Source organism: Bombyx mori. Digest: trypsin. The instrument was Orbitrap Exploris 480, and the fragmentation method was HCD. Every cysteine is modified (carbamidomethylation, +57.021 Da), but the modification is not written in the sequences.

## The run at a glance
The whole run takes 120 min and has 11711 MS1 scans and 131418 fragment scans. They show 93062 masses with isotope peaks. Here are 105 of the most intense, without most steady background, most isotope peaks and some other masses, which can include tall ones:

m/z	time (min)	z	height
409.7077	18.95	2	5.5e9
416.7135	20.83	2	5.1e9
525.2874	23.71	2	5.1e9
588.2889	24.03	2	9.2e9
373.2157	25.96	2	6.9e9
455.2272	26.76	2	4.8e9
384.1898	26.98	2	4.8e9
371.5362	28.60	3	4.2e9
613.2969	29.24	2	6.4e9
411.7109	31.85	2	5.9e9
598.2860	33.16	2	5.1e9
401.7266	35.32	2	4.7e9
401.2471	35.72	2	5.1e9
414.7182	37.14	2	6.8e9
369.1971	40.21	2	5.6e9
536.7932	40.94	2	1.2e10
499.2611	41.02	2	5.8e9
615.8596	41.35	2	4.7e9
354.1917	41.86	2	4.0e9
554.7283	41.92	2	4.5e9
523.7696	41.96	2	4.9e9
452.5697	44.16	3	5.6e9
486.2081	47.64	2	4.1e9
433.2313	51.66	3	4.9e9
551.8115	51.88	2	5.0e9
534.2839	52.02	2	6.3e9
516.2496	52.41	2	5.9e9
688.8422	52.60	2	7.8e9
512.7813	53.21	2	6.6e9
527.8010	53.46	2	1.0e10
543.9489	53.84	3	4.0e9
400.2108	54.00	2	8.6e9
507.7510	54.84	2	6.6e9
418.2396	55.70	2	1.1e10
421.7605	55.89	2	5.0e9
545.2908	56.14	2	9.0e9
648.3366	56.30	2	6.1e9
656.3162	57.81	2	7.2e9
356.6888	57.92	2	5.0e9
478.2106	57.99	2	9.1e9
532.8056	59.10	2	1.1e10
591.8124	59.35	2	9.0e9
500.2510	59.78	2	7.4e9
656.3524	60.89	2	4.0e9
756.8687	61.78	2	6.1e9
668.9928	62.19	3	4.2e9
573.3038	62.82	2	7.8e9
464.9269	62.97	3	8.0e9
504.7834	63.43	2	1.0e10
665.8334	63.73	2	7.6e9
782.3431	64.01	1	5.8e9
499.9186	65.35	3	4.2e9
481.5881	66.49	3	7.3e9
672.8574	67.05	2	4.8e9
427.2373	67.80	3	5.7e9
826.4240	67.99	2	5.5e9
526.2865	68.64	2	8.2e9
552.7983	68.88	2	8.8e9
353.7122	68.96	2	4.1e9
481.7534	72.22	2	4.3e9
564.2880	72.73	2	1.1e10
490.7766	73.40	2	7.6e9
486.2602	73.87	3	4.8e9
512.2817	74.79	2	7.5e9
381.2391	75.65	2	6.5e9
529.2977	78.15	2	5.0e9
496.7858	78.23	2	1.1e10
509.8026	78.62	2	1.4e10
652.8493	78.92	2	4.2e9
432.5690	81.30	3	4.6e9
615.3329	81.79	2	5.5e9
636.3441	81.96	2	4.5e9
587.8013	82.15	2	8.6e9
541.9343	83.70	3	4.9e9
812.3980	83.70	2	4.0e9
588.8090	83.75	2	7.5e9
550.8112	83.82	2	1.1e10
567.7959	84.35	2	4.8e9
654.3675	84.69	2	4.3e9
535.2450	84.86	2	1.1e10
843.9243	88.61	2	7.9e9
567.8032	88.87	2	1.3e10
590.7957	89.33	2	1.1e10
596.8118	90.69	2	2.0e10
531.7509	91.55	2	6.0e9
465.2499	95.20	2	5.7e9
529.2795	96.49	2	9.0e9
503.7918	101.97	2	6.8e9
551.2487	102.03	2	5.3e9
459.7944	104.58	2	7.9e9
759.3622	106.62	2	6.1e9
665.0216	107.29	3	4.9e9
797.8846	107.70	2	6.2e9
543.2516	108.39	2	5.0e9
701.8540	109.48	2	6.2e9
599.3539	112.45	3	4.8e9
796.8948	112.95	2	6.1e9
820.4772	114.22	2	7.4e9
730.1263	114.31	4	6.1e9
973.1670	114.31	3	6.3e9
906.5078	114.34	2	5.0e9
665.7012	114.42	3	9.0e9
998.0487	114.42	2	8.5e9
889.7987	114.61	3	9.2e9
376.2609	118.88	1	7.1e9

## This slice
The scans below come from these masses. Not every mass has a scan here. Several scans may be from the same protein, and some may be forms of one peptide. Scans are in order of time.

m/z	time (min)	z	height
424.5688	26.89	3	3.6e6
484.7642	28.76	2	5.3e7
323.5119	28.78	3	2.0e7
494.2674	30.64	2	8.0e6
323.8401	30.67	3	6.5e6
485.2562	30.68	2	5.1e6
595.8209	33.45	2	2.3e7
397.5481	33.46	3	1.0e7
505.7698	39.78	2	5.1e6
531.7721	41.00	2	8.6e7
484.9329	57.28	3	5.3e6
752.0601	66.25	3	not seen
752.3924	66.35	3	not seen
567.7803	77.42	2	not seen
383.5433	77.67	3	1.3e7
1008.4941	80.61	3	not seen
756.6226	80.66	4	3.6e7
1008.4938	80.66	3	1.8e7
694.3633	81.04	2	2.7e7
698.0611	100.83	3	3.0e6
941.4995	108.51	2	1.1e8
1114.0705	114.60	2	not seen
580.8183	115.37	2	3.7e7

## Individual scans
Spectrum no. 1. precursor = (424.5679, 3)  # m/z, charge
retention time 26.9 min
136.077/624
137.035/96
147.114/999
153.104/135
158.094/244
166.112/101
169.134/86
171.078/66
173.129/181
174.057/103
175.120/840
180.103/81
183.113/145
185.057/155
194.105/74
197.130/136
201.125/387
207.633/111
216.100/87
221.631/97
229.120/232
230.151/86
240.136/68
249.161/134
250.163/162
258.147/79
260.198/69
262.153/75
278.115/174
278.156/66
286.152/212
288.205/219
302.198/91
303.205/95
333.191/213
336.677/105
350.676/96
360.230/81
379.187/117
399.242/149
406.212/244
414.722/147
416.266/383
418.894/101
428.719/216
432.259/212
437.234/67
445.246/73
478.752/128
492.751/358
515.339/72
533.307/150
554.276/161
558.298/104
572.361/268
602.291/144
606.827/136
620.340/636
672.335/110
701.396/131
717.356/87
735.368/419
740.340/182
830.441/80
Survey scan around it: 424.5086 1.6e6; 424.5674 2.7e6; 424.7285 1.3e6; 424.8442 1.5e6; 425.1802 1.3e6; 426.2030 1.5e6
Likeliest peptide: RREEEGVQLR (confidence 0.99)
Peak assignments: y1 = 175.120 | y3 = 416.266 | b8^2+ = 492.751 | y5 = 572.361 | y1-NH3 = 158.094 | y2 = 288.205 | b7^2+ = 428.719 | b4^2+ = 286.152 | b6-NH3 = 740.340 | b4-NH3 = 554.276 | y3-NH3 = 399.242 | y6 = 701.396 | b6^2+ = 379.187 | y9^2+ = 558.298 | parent-NH3^3+ = 418.894 | b3^2+ = 221.631 | b5^2+ = 350.676 | y7 = 830.441 | y4 = 515.339

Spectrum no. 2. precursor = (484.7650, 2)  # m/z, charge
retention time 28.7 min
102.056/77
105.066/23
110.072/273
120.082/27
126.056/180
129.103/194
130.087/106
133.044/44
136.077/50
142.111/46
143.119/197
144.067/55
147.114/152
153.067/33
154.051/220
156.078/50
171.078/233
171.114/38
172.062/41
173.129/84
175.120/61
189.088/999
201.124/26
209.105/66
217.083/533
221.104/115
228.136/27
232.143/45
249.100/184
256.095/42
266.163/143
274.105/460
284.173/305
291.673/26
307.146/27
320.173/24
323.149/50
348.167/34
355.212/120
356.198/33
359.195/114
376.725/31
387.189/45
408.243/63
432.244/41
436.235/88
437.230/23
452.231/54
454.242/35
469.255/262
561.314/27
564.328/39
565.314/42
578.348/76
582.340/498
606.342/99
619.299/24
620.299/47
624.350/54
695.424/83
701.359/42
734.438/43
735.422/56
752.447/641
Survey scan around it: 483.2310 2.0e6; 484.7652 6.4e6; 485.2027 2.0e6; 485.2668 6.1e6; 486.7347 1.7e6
Likeliest peptide: SEGIINAHK (confidence 0.99)
Peak assignments: a2 = 189.088 | y7 = 752.447 | b2 = 217.083 | y5 = 582.340 | b3 = 274.105 | y2 = 284.173 | Imm-H = 110.072 | y4 = 469.255 | internal-GI-CO = 143.119 | y1-H2O = 129.103 | y1 = 147.114 | y2-H2O = 266.163 | y3 = 355.212 | a4 = 359.195 | y1-NH3 = 130.087 | internal-INAH = 436.235 | y6 = 695.424 | Imm-E = 102.056 | internal-AH = 209.105 | y7-NH3 = 735.422 | y4-NH3 = 452.231 | internal-NAH = 323.149 | b4 = 387.189 | b3-H2O = 256.095 | y5-NH3 = 565.314 | y8-H2O^2+ = 432.244 | internal-GI = 171.114 | y7^2+ = 376.725 | internal-IN = 228.136 | y5^2+ = 291.673

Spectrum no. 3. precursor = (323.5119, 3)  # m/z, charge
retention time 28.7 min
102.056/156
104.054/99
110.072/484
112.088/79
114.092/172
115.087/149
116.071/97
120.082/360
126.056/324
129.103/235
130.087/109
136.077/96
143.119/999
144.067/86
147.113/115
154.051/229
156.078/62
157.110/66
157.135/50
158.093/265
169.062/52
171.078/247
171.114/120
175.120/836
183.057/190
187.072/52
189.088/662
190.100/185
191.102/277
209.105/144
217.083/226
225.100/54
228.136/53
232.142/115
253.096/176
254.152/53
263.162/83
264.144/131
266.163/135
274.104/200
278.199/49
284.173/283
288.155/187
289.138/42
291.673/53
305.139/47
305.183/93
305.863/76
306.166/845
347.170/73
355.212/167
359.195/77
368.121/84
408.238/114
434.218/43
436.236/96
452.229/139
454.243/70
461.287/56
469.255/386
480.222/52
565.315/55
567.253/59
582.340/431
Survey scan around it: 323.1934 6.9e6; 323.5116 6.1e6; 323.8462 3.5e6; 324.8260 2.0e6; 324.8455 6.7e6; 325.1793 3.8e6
The same neutral mass as scan 2, in a different charge state and at about the same time. Recurring here: that scan's b2, b3, y1, y2, y3, y4, y5 and y5^2+.
Likeliest peptide: SEGIINAHK (confidence 0.99)
Peak assignments: a2 = 189.088 | Imm-H = 110.072 | y5 = 582.340 | y4 = 469.255 | y2 = 284.173 | y1-H2O = 129.103 | b2 = 217.083 | b3 = 274.104 | y3 = 355.212 | Imm-E = 102.056 | y4-NH3 = 452.229 | y2-H2O = 266.163 | y1 = 147.113 | y1-NH3 = 130.087 | y5-NH3 = 565.315 | y5^2+ = 291.673

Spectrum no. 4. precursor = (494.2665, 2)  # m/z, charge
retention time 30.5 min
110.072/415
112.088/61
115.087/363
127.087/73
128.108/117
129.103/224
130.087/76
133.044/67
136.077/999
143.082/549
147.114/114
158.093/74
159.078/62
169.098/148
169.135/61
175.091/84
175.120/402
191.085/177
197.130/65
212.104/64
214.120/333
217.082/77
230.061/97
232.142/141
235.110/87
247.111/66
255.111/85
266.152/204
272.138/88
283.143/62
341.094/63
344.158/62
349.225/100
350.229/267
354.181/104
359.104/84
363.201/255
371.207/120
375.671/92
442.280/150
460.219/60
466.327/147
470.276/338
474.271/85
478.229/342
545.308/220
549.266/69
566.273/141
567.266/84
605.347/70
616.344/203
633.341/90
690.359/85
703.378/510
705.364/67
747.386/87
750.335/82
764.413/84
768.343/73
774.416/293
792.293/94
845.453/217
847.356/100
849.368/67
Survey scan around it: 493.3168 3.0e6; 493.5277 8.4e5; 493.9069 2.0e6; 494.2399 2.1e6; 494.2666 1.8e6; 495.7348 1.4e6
Likeliest peptide: AAAASAAEVAR (confidence 0.99)
Peak assignments: b2 = 143.082 | y7 = 703.378 | y1 = 175.120 | a2 = 115.087 | b3 = 214.120 | y8 = 774.416 | y5 = 545.308 | y9 = 845.453 | y6 = 616.344 | b5-H2O = 354.181 | y4 = 474.271 | y1-NH3 = 158.093 | Imm-R-NH3 = 112.088

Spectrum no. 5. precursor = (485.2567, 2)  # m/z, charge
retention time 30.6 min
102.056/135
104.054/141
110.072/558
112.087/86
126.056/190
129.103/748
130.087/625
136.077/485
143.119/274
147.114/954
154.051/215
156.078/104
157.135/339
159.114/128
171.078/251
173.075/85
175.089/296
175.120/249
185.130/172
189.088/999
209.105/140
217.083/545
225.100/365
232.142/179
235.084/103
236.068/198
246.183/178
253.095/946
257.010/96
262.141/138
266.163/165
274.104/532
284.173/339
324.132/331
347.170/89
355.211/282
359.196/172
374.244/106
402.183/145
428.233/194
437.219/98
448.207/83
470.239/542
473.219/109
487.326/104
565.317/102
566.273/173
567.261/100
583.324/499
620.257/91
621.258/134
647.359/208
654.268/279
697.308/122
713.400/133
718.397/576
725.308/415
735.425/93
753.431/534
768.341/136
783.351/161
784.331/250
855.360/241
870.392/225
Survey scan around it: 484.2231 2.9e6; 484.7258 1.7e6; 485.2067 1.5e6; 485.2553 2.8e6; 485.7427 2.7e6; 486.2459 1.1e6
Against scan 2, this peptide measures about 0.98 Da heavier. Recurring here: scan 2's b2, b3, y1, y2 and y3. Shifted by that mass: that scan's y4 to 470.239, y5 to 583.324, y7 to 753.431.
Likeliest peptide: SEGIIN(+0.98)AHK (confidence 0.99)
Peak assignments: a2 = 189.088 | y1 = 147.114 | y1-H2O = 129.103 | y1-NH3 = 130.087 | Imm-H = 110.072 | b2 = 217.083 | y4 = 470.239 | y7 = 753.431 | b3 = 274.104 | y5 = 583.324 | y2 = 284.173 | internal-N(+0.98)AH = 324.132 | y3 = 355.211 | y2-H2O = 266.163 | Imm-E = 102.056 | internal-IN(+0.98)AH = 437.219

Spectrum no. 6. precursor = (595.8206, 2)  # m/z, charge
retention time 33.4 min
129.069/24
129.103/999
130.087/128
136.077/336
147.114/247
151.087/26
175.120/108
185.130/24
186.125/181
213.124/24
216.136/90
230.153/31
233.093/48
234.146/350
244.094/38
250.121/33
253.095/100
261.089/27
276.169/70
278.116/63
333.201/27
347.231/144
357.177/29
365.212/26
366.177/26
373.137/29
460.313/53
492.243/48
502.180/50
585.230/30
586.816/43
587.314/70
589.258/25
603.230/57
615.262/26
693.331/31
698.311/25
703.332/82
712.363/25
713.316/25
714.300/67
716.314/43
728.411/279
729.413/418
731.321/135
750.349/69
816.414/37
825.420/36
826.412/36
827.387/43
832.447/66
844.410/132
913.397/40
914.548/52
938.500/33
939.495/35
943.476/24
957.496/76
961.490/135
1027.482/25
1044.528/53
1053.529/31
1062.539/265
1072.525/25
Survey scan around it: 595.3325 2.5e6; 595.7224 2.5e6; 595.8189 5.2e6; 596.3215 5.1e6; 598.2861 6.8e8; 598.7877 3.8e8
Likeliest peptide: KTEENEILSK (confidence 0.99)
Peak assignments: y1-H2O = 129.103 | y2 = 234.146 | y9 = 1062.539 | y1 = 147.114 | y3 = 347.231 | y8 = 961.490 | b6 = 731.321 | b7 = 844.410 | y1-NH3 = 130.087 | y2-H2O = 216.136 | a6 = 703.332 | b8 = 957.496 | b6-NH3 = 714.300 | y7 = 832.447 | y4 = 460.313 | b9 = 1044.528 | internal-EENE = 502.180 | parent-H2O^2+ = 586.816 | b7-NH3 = 827.387 | a7 = 816.414 | b2 = 230.153 | internal-EEN = 373.137 | internal-NEI = 357.177 | b6-H2O = 713.316 | y8-H2O = 943.476 | b2-NH3 = 213.124
Probably co-isolated: HDIAATANSYK/2 at m/z 595.80, with b2 = 253.095 | b3 = 366.177 | y8 = 825.420 | y9 = 938.500 | y10 = 1053.529

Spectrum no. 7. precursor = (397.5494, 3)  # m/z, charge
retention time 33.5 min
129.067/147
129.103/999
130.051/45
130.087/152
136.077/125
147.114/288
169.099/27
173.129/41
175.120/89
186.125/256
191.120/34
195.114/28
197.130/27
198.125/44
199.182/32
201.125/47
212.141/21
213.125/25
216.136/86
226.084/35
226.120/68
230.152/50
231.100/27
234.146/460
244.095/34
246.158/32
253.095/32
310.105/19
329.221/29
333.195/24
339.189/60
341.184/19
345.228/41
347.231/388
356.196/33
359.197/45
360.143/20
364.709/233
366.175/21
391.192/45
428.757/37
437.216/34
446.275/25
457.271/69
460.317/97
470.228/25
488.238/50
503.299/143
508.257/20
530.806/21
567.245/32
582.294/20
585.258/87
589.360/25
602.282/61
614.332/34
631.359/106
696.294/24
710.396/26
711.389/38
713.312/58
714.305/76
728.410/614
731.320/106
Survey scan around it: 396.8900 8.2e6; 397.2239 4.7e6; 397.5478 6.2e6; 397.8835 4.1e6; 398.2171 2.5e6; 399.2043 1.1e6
Same neutral mass as scan 6, in a different charge state and at about the same time. Shared peaks include that scan's b2, b6, y1, y2, y3 and y4.
Likeliest peptide: KTEENEILSK (confidence 0.99)
Peak assignments: y1-H2O = 129.103 | y2 = 234.146 | y3 = 347.231 | y1 = 147.114 | y1-NH3 = 130.087 | b6 = 731.320 | y4 = 460.317 | b5-NH3 = 585.258 | y2-H2O = 216.136 | b6-NH3 = 714.305 | b5 = 602.282 | b6-H2O = 713.312 | b4 = 488.238 | b2 = 230.152 | b3 = 359.197 | y3-H2O = 329.221 | b4-H2O = 470.228 | y5 = 589.360 | b2-NH3 = 213.125 | b2-H2O = 212.141 | internal-TEE = 360.143 | b3-H2O = 341.184
Probably co-isolated: GAFGKPQGTVAR/3 at m/z 396.89, with b2 = 129.067 | y1 = 175.120 | y2 = 246.158 | y3 = 345.228 | y4 = 446.275 | y5 = 503.299 | y6 = 631.359 | y7 = 728.410

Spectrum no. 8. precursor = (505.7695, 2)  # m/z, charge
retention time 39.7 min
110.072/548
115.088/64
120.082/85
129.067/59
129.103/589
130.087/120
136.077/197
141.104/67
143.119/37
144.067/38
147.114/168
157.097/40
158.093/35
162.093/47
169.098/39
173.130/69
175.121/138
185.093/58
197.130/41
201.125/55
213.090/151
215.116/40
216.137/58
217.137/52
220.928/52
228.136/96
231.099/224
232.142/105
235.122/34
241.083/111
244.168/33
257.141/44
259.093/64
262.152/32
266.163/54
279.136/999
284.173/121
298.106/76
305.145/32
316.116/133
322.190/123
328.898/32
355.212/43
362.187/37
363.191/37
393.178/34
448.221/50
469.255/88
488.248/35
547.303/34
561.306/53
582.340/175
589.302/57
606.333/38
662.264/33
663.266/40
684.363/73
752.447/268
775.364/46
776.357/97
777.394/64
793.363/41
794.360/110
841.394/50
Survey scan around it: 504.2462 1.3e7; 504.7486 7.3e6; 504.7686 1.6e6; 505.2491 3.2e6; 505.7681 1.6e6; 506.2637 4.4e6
Compared with scan 2, the neutral mass is about 42.01 Da heavier. Recurring here: that scan's y1, y2, y3, y4, y5 and y7. Moved by the same mass: that scan's b2 to 259.093, b3 to 316.116.
Likeliest peptide: (+42.01)-SEGIINAHK (confidence 0.85) / anything else (confidence 0.15)
Peak assignments: y1-H2O = 129.103 | Imm-H = 110.072 | y7 = 752.447 | a2 = 231.099 | y5 = 582.340 | y1 = 147.114 | b3 = 316.116 | y2 = 284.173 | y1-NH3 = 130.087 | b2-H2O = 241.083 | y4 = 469.255 | b3-H2O = 298.106 | b2 = 259.093 | y2-H2O = 266.163 | y3 = 355.212

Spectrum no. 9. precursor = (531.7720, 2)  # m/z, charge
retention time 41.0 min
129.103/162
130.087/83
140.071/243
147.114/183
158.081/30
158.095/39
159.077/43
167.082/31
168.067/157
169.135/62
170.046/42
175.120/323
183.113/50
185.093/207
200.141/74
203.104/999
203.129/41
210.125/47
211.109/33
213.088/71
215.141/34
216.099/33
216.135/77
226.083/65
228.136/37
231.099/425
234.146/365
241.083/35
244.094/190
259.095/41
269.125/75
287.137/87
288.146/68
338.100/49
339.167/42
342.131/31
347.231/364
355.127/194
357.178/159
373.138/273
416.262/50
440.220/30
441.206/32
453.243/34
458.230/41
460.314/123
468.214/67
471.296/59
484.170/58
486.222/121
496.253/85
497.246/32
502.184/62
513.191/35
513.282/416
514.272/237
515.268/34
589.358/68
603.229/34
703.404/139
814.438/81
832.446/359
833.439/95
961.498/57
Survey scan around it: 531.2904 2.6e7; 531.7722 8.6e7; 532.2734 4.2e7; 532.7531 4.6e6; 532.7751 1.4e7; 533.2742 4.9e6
Compared with scan 7, the neutral mass is about 128.10 Da lighter. Recurring here: scan 7's y1, y2, y3, y4 and y5. Moved by the same mass: scan 7's b3 to 231.099 (b2 here), b6 to 603.229 (b5 here).
Likeliest peptide: TEENEILSK (confidence 0.99)
Peak assignments: a2 = 203.104 | b2 = 231.099 | y2 = 234.146 | y3 = 347.231 | y7 = 832.446 | internal-EEN = 373.138 | internal-EEN-H2O = 355.127 | internal-EN = 244.094 | y1 = 147.114 | y1-H2O = 129.103 | internal-NEI = 357.178 | y6 = 703.404 | y4 = 460.314 | internal-ENEI = 486.222 | y1-NH3 = 130.087 | y7-H2O = 814.438 | y2-H2O = 216.135 | b2-H2O = 213.088 | y5 = 589.358 | internal-EN-H2O = 226.083 | internal-EENE = 502.184 | y8 = 961.498 | internal-NEI-H2O = 339.167 | internal-EE = 259.095 | internal-EE-H2O = 241.083 | b5 = 603.229 | internal-EN-CO = 216.099 | b3-H2O = 342.131

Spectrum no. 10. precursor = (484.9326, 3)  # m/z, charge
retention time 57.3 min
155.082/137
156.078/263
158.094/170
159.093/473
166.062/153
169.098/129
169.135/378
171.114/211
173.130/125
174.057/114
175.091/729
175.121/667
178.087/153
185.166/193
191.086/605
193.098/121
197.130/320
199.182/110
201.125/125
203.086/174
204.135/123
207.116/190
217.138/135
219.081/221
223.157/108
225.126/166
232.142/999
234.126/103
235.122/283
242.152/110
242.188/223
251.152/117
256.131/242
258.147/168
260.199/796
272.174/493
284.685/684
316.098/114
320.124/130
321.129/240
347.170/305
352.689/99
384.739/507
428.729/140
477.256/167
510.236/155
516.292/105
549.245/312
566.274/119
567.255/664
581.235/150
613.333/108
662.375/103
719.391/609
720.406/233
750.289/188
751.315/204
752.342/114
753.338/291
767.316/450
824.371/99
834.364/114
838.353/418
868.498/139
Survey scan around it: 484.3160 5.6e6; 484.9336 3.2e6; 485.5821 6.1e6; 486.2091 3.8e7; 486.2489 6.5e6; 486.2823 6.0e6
Likeliest peptide: no peptide assigned

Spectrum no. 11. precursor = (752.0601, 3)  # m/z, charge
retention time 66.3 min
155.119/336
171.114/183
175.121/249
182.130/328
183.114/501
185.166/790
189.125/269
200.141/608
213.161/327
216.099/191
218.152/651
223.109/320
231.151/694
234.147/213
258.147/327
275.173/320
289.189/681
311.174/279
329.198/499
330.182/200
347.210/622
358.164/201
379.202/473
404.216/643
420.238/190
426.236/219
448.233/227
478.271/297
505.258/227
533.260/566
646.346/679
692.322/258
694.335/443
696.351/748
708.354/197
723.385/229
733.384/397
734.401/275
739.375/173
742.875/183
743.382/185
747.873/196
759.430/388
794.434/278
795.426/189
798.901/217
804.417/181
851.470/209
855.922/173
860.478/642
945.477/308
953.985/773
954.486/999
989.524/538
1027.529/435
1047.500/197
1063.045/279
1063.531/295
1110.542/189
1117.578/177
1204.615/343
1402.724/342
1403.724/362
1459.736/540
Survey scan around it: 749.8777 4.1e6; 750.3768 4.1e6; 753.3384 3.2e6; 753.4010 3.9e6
Likeliest peptide: KAFPVNHGPTSQETLLEDAAK at M+1 (confidence 0.99)
Peak assignments: y18^2+ iso1 = 954.486 | y18^2+ = 953.985 | y3 = 289.189 | y6 = 646.346 | y2 = 218.152 | y4 = 404.216 | y8 = 860.478 | b3 = 347.210 | b2 = 200.141 | y5 = 533.260 | y14 = 1459.736 | y9 = 989.524 | b2-NH3 = 183.114 | b3-H2O = 329.198 | y19^2+ = 1027.529 | y7 = 759.430 | y13 iso1 = 1403.724 | y11 = 1204.615 | y13 = 1402.724 | b2-H2O = 182.130 | y18-NH3^2+ = 945.477 | internal-PVN = 311.174 | y20^2+ = 1063.045 | b7 = 794.434 | internal-PVNH = 448.233 | internal-PVNHG = 505.258 | b8^2+ = 426.236 | y15^2+ = 798.901 | internal-LED = 358.164 | b3-NH3 = 330.182 | b14^2+ = 747.873 | internal-SQ = 216.099 | b15^2+ = 804.417 | y10 = 1117.578 | y16^2+ = 855.922

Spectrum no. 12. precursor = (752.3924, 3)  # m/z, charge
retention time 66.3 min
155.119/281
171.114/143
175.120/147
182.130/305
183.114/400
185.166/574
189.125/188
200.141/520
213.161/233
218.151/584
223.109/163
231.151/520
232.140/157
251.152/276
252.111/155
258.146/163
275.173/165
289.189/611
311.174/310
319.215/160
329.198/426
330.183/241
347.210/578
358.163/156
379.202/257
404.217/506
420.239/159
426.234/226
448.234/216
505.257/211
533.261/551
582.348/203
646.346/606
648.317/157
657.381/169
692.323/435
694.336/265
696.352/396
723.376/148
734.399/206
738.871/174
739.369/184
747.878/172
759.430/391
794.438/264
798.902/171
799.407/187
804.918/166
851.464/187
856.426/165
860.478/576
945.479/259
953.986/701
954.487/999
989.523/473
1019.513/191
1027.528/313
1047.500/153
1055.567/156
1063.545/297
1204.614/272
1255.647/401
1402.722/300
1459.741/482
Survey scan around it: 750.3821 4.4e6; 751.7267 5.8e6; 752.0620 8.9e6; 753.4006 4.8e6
Likeliest peptide: KAFPVNHGPTSQETLLEDAAK at M+2 (confidence 0.99)
Peak assignments: y18^2+ iso1 = 954.487 | y18^2+ = 953.986 | y3 = 289.189 | y6 = 646.346 | y2 = 218.151 | b3 = 347.210 | y8 = 860.478 | y5 = 533.261 | b2 = 200.141 | y4 = 404.217 | y14 = 1459.741 | y9 = 989.523 | b3-H2O = 329.198 | b2-NH3 = 183.114 | y7 = 759.430 | y19^2+ = 1027.528 | internal-PVN = 311.174 | b2-H2O = 182.130 | y13 = 1402.722 | y11 = 1204.614 | b7 = 794.438 | y18-NH3^2+ = 945.479 | b3-NH3 = 330.183 | b8^2+ = 426.234 | internal-PVNH = 448.234 | internal-PVNHG = 505.257 | y15^2+ iso1 = 799.407 | b8 = 851.464 | b14-NH3^2+ = 739.369 | b14-H2O^2+ = 738.871 | b14^2+ = 747.878 | y15^2+ = 798.902 | b6 = 657.381 | a3 = 319.215 | internal-LED = 358.163 | internal-NH = 252.111

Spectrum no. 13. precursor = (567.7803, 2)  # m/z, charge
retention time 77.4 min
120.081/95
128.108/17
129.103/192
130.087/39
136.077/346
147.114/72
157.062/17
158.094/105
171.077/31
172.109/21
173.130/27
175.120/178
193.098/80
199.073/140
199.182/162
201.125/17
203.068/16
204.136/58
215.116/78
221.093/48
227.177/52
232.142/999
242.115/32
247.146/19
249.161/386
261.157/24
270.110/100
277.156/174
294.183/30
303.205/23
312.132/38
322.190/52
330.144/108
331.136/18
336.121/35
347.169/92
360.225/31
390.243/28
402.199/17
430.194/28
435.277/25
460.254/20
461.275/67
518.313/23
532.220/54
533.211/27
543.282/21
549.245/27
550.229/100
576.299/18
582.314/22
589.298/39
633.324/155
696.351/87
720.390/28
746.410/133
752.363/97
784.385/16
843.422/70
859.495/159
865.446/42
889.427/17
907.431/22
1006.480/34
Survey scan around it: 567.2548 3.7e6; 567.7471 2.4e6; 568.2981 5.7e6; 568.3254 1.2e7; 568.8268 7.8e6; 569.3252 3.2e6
Likeliest peptide: (+26.02)-DGALYELDGR (confidence 0.85) / anything else (confidence 0.15)
Peak assignments: y2 = 232.142 | internal-LY-CO = 249.161 | Imm-Y = 136.077 | y1 = 175.120 | internal-LY = 277.156 | b2 = 199.073 | y3-NH3 = 330.144 | y1-NH3 = 158.094 | b3 = 270.110 | y6 = 752.363 | y3 = 347.169 | y2-NH3 = 215.116 | y7 = 865.446 | y5 = 589.298 | a3 = 242.115 | a2 = 171.077 | y4 = 460.254

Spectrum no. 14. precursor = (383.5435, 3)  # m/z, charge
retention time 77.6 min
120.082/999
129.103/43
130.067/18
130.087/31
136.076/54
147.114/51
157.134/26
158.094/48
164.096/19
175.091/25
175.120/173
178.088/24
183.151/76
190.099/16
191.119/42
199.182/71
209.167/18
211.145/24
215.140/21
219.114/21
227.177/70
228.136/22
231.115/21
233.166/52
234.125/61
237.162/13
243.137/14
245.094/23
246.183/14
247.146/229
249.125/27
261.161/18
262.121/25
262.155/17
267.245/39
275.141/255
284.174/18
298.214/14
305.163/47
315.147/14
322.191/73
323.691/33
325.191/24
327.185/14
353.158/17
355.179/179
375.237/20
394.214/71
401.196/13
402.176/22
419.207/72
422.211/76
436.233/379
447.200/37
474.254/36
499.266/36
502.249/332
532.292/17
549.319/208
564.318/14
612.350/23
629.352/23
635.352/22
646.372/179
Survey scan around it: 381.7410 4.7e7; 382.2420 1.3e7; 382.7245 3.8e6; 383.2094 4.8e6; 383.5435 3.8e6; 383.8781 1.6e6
Likeliest peptide: FIEFLTNHK (confidence 0.98)
Peak assignments: Imm-F = 120.082 | a2 = 233.166 | y1 = 147.114 | y1-H2O = 129.103 | y4 = 499.266 | y1-NH3 = 130.087 | y5 = 612.350 | b2 = 261.161 | y2 = 284.174 | internal-TNH = 353.158

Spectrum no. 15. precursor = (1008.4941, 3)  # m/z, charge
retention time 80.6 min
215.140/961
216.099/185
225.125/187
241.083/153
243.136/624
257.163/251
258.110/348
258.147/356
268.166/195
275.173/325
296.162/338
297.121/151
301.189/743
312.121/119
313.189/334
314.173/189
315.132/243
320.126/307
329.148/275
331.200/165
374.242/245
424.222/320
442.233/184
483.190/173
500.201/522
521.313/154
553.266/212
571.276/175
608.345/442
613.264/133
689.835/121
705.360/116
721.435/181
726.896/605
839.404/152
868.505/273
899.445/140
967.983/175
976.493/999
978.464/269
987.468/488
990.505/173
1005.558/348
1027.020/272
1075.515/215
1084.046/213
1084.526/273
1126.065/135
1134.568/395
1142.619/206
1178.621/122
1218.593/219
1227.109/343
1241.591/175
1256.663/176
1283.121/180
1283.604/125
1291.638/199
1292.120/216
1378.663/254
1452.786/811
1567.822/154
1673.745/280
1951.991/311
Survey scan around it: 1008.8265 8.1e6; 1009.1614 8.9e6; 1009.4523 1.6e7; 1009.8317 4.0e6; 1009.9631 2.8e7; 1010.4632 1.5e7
Likeliest peptide: ELAQEGQTNTPSAEDPVNHHFISFVQK (confidence 0.99)
Peak assignments: y17^2+ = 976.493 | a2 = 215.140 | y12 = 1452.786 | b2 = 243.136 | y12^2+ = 726.896 | internal-PSAED = 500.201 | y5 = 608.345 | y20^2+ = 1134.568 | y2-NH3 = 258.147 | internal-QE = 258.110 | y8 = 1005.558 | y22^2+ = 1227.109 | b3-H2O = 296.162 | internal-LAQ = 313.189 | y2 = 275.173 | b4-H2O = 424.222 | y17 = 1951.991 | internal-AQE = 329.148 | y7 = 868.505 | y18^2+ = 1027.020 | y2-H2O = 257.163 | y3 = 374.242 | internal-QEG = 315.132 | y22-NH3^2+ = 1218.593 | y19^2+ = 1084.046 | b5-H2O = 553.266 | y9 = 1142.619 | y23^2+ = 1291.638 | b3 = 314.173 | b2-H2O = 225.125 | internal-TN = 216.099 | b4 = 442.233 | y6 = 721.435 | y23-NH3^2+ = 1283.121 | y10 = 1256.663 | y17-NH3^2+ = 967.983 | b5 = 571.276 | y13 = 1567.822 | y4 = 521.313 | b8-H2O = 839.404 | internal-QEG-H2O = 297.121

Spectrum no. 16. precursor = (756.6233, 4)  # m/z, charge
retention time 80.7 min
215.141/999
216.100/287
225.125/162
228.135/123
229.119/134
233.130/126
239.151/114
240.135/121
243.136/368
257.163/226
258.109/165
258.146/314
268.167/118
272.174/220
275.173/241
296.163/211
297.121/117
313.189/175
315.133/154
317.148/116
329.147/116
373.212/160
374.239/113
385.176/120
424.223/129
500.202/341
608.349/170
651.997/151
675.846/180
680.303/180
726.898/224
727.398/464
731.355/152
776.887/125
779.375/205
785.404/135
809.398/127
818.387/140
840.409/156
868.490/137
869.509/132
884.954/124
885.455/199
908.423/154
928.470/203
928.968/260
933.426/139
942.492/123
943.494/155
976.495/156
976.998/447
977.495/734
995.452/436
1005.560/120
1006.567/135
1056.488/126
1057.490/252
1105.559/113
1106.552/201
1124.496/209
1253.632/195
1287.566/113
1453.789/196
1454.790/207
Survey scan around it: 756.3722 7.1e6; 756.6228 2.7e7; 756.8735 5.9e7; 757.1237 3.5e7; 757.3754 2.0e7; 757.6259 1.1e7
The same neutral mass as scan 15, at another charge and at about the same time. The peaks in common include scan 15's b2, y2, y3, y5, y8, y12^2+ and y17^2+.
Likeliest peptide: ELAQEGQTNTPSAEDPVNHHFISFVQK (confidence 0.90)
Peak assignments: a2 = 215.141 | b2 = 243.136 | internal-PSAED = 500.202 | y2-NH3 = 258.146 | y2 = 275.173 | y2-H2O = 257.163 | y12^2+ = 726.898 | b3-H2O = 296.163 | internal-LAQ = 313.189 | y5 = 608.349 | b2-H2O = 225.125 | y17^2+ = 976.495 | internal-QEG = 315.133 | y8 iso1 = 1006.567 | b4-H2O = 424.223 | internal-PSAE = 385.176 | y8 = 1005.560 | internal-QEG-H2O = 297.121 | internal-AQE = 329.147 | internal-TNT = 317.148 | y3 = 374.239

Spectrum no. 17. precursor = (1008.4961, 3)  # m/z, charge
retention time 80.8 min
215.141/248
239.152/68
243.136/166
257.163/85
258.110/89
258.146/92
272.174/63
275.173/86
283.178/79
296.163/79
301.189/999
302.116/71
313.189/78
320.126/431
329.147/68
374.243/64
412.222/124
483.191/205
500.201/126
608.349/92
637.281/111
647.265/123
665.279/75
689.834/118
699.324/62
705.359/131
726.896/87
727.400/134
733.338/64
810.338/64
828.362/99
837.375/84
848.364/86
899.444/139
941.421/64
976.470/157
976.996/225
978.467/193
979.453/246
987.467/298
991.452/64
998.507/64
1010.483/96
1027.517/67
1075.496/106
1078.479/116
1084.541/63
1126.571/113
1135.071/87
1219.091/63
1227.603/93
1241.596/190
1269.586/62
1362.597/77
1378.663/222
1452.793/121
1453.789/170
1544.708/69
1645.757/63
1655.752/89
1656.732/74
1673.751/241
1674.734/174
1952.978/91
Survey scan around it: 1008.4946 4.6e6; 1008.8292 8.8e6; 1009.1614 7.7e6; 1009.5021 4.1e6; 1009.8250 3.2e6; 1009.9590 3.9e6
The same neutral mass as scan 16, at another charge and at about the same time. Recurring here: that scan's b2, y2, y3, y5 and y12^2+.
Likeliest peptide: ELAQEGQTNTPSAEDPVNHHFISFVQK (confidence 0.90)
Peak assignments: a2 = 215.141 | y12 iso1 = 1453.789 | b2 = 243.136 | y12^2+ iso1 = 727.400 | y12 = 1452.793 | b20^2+ = 1078.479 | y5 = 608.349 | y2-NH3 = 258.146 | y12^2+ = 726.896 | y2 = 275.173 | y2-H2O = 257.163 | b3-H2O = 296.163 | y3 = 374.243

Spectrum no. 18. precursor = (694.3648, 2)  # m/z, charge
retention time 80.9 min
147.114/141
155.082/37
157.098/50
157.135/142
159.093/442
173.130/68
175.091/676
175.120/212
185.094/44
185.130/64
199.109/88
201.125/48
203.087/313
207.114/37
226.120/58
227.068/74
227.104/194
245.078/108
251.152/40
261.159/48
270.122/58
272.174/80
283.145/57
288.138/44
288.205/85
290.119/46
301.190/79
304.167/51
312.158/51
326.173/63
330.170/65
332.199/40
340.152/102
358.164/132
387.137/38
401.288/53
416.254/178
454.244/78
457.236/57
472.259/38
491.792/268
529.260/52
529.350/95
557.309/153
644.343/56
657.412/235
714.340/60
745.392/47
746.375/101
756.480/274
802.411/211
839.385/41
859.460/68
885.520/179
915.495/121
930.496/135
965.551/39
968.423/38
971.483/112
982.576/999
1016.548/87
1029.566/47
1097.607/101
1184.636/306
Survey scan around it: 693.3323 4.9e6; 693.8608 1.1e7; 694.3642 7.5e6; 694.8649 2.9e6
Likeliest peptide: GVFLGTVNAPCPR (confidence 0.90)
Peak assignments: y1 = 175.120 | b6-H2O = 557.309 | y9 = 971.483 | y2 = 272.174 | y6 = 714.340 | y4 = 529.260 | b3 = 304.167 | b2 = 157.098
Probably co-isolated: AMSDPEVQQILR/2 at m/z 693.86, with b2 = 203.087 | y2 = 288.205 | b3 = 290.119 | y3 = 401.288 | y4 = 529.350 | y5 = 657.412 | y6 = 756.480 | y7 = 885.520 | y8 = 982.576 | y9 = 1097.607 | y10 = 1184.636

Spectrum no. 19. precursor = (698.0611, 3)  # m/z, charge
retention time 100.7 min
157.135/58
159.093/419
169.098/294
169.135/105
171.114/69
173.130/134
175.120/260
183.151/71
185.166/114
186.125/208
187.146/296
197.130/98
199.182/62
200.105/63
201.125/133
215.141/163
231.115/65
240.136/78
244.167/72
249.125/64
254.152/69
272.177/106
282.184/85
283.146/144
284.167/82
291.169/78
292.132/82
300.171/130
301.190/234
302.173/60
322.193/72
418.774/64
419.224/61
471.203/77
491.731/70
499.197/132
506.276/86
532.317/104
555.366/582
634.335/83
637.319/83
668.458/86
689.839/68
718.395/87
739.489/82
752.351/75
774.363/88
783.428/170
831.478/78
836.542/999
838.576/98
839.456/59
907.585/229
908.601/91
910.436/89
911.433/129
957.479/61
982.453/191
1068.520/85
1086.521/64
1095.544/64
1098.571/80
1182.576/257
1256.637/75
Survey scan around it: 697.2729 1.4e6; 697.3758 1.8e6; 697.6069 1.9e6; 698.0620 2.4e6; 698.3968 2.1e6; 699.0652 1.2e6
Likeliest peptide: GKNPPTNFETVAPAIPVLAR (confidence 0.90)
Peak assignments: y8 = 836.542 | y5 = 555.366 | b2-NH3 = 169.098 | y1 = 175.120 | y9 = 907.585 | b2 = 186.125 | b3-NH3 = 283.146 | internal-TV-CO = 173.130 | internal-TV = 201.125 | b3 = 300.171 | a3 = 272.177 | internal-PV-CO = 169.135 | internal-PV = 197.130 | y6 = 668.458 | internal-PAI = 282.184 | b10-H2O = 1068.520 | y7 = 739.489 | internal-APA = 240.136 | b12 = 1256.637 | internal-VA = 171.114 | y8^2+ = 418.774 | b10 = 1086.521

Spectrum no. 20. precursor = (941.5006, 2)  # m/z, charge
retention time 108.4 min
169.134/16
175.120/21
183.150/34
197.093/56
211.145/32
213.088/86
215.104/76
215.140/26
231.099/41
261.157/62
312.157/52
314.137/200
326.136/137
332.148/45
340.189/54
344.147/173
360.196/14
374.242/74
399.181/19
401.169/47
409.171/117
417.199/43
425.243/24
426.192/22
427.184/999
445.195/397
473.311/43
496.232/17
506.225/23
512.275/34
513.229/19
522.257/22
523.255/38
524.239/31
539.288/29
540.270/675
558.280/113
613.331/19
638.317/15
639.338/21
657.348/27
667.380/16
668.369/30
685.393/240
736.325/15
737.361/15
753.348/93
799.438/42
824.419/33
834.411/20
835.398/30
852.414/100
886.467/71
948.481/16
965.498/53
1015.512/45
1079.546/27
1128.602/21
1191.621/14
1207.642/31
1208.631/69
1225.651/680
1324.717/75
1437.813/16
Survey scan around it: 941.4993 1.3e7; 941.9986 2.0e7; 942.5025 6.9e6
Likeliest peptide: (+42.01)-ATETLVPLESNPDVLNK (confidence 0.99)
Peak assignments: b4-H2O = 427.184 | y11 = 1225.651 | b5-H2O = 540.270 | b4 = 445.195 | y6 = 685.393 | internal-TET-H2O = 314.137 | b3 = 344.147 | b3-H2O = 326.136 | b5 = 558.280 | internal-PD = 213.088 | b2 = 215.104 | y12 = 1324.717 | y3 = 374.242 | y8 = 886.467 | y11-NH3 = 1208.631 | y2 = 261.157 | b2-H2O = 197.093 | internal-PLE = 340.189 | internal-PDV = 312.157 | y9 = 1015.512 | internal-TET = 332.148 | y4 = 473.311 | a4 = 417.199 | y7 = 799.438 | internal-TE = 231.099 | internal-PL-CO = 183.150 | internal-PL = 211.145 | y11-H2O = 1207.642 | y6-NH3 = 668.369 | internal-PDVLN = 539.288 | b6 = 657.348 | internal-TL = 215.140 | internal-PDVL = 425.243 | y10 = 1128.602 | b6-H2O = 639.338 | y11^2+ = 613.331 | y6-H2O = 667.380 | y13 = 1437.813 | internal-PLESNP = 638.317

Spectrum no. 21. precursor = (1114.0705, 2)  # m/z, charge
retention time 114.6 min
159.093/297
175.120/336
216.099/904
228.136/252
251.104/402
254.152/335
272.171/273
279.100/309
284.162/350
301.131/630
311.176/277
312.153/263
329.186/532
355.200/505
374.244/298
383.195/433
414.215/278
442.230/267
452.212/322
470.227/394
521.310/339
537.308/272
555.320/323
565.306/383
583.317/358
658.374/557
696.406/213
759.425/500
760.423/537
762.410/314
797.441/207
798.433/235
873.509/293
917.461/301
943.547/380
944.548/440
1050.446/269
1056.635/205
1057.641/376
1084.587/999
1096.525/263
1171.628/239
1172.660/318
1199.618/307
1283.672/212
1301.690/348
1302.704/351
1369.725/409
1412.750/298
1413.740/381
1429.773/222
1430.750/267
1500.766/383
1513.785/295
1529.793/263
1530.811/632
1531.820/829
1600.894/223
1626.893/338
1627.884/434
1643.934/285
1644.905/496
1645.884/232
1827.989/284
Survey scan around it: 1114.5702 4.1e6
Likeliest peptide: WNIVDVMGLDPETLSWVPR (confidence 0.90)
Peak assignments: y9 = 1084.587 | b2 = 301.131 | y12 = 1369.725 | y13 = 1500.766 | y1 = 175.120 | y10 = 1199.618 | Imm-W = 159.093 | b3 = 414.215 | y2 = 272.171

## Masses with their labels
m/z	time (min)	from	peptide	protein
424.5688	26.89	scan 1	RREEEGVQLR	Importin subunit alpha (A0A8R2HPH5)
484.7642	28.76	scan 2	SEGIINAHK	Ubiquitin carboxyl-terminal hydrolase (E5EVW1)
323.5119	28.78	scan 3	SEGIINAHK	Ubiquitin carboxyl-terminal hydrolase (E5EVW1)
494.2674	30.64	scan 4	AAAASAAEVAR	Cuticle protein (A0A8R2AQT6)
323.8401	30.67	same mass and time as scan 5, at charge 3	SEGIIN(+0.98)AHK	Ubiquitin carboxyl-terminal hydrolase (E5EVW1)
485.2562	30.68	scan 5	SEGIIN(+0.98)AHK	Ubiquitin carboxyl-terminal hydrolase (E5EVW1)
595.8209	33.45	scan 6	KTEENEILSK	Ubiquitin carboxyl-terminal hydrolase (E5EVW1)
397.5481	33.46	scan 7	KTEENEILSK	Ubiquitin carboxyl-terminal hydrolase (E5EVW1)
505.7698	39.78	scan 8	(+42.01)-SEGIINAHK	Ubiquitin carboxyl-terminal hydrolase (E5EVW1)
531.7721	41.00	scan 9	TEENEILSK	Ubiquitin carboxyl-terminal hydrolase (E5EVW1)
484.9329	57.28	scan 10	no label	-
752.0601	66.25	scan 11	KAFPVNHGPTSQETLLEDAAK at M+1	Ubiquitin carboxyl-terminal hydrolase (E5EVW1)
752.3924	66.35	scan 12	KAFPVNHGPTSQETLLEDAAK at M+2	Ubiquitin carboxyl-terminal hydrolase (E5EVW1)
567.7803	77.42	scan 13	(+26.02)-DGALYELDGR	Ubiquitin carboxyl-terminal hydrolase (E5EVW1)
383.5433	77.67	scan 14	FIEFLTNHK	Importin subunit alpha (A0A8R2HPH5)
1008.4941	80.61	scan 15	ELAQEGQTNTPSAEDPVNHHFISFVQK	Ubiquitin carboxyl-terminal hydrolase (E5EVW1)
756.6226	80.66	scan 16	ELAQEGQTNTPSAEDPVNHHFISFVQK	Ubiquitin carboxyl-terminal hydrolase (E5EVW1)
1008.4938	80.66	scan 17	ELAQEGQTNTPSAEDPVNHHFISFVQK	Ubiquitin carboxyl-terminal hydrolase (E5EVW1)
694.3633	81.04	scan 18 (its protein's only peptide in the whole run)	GVFLGTVNAPCPR	alanine--tRNA ligase (A0A8R2CAB3) (rests on one peptide)
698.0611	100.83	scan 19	GKNPPTNFETVAPAIPVLAR	Importin subunit alpha (A0A8R2HPH5)
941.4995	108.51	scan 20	(+42.01)-ATETLVPLESNPDVLNK	Ubiquitin carboxyl-terminal hydrolase (E5EVW1)
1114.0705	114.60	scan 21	WNIVDVMGLDPETLSWVPR	Ubiquitin carboxyl-terminal hydrolase (E5EVW1)
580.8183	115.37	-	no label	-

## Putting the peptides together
- Scans 1, 14 and 19: 3 peptides of Importin subunit alpha (101739355, A0A8R2HPH5). These scans cover residues 22-31, 116-124 and 227-246 of its 520 residues.
- Scans 2, 3, 5, 6, 7, 8, 9, 11, 12, 13, 15, 16, 17, 20 and 21: 8 peptides of Ubiquitin carboxyl-terminal hydrolase (101746072, E5EVW1). These scans cover residues 2-18, 29-47, 67-76 and 140-206 of its 230 residues.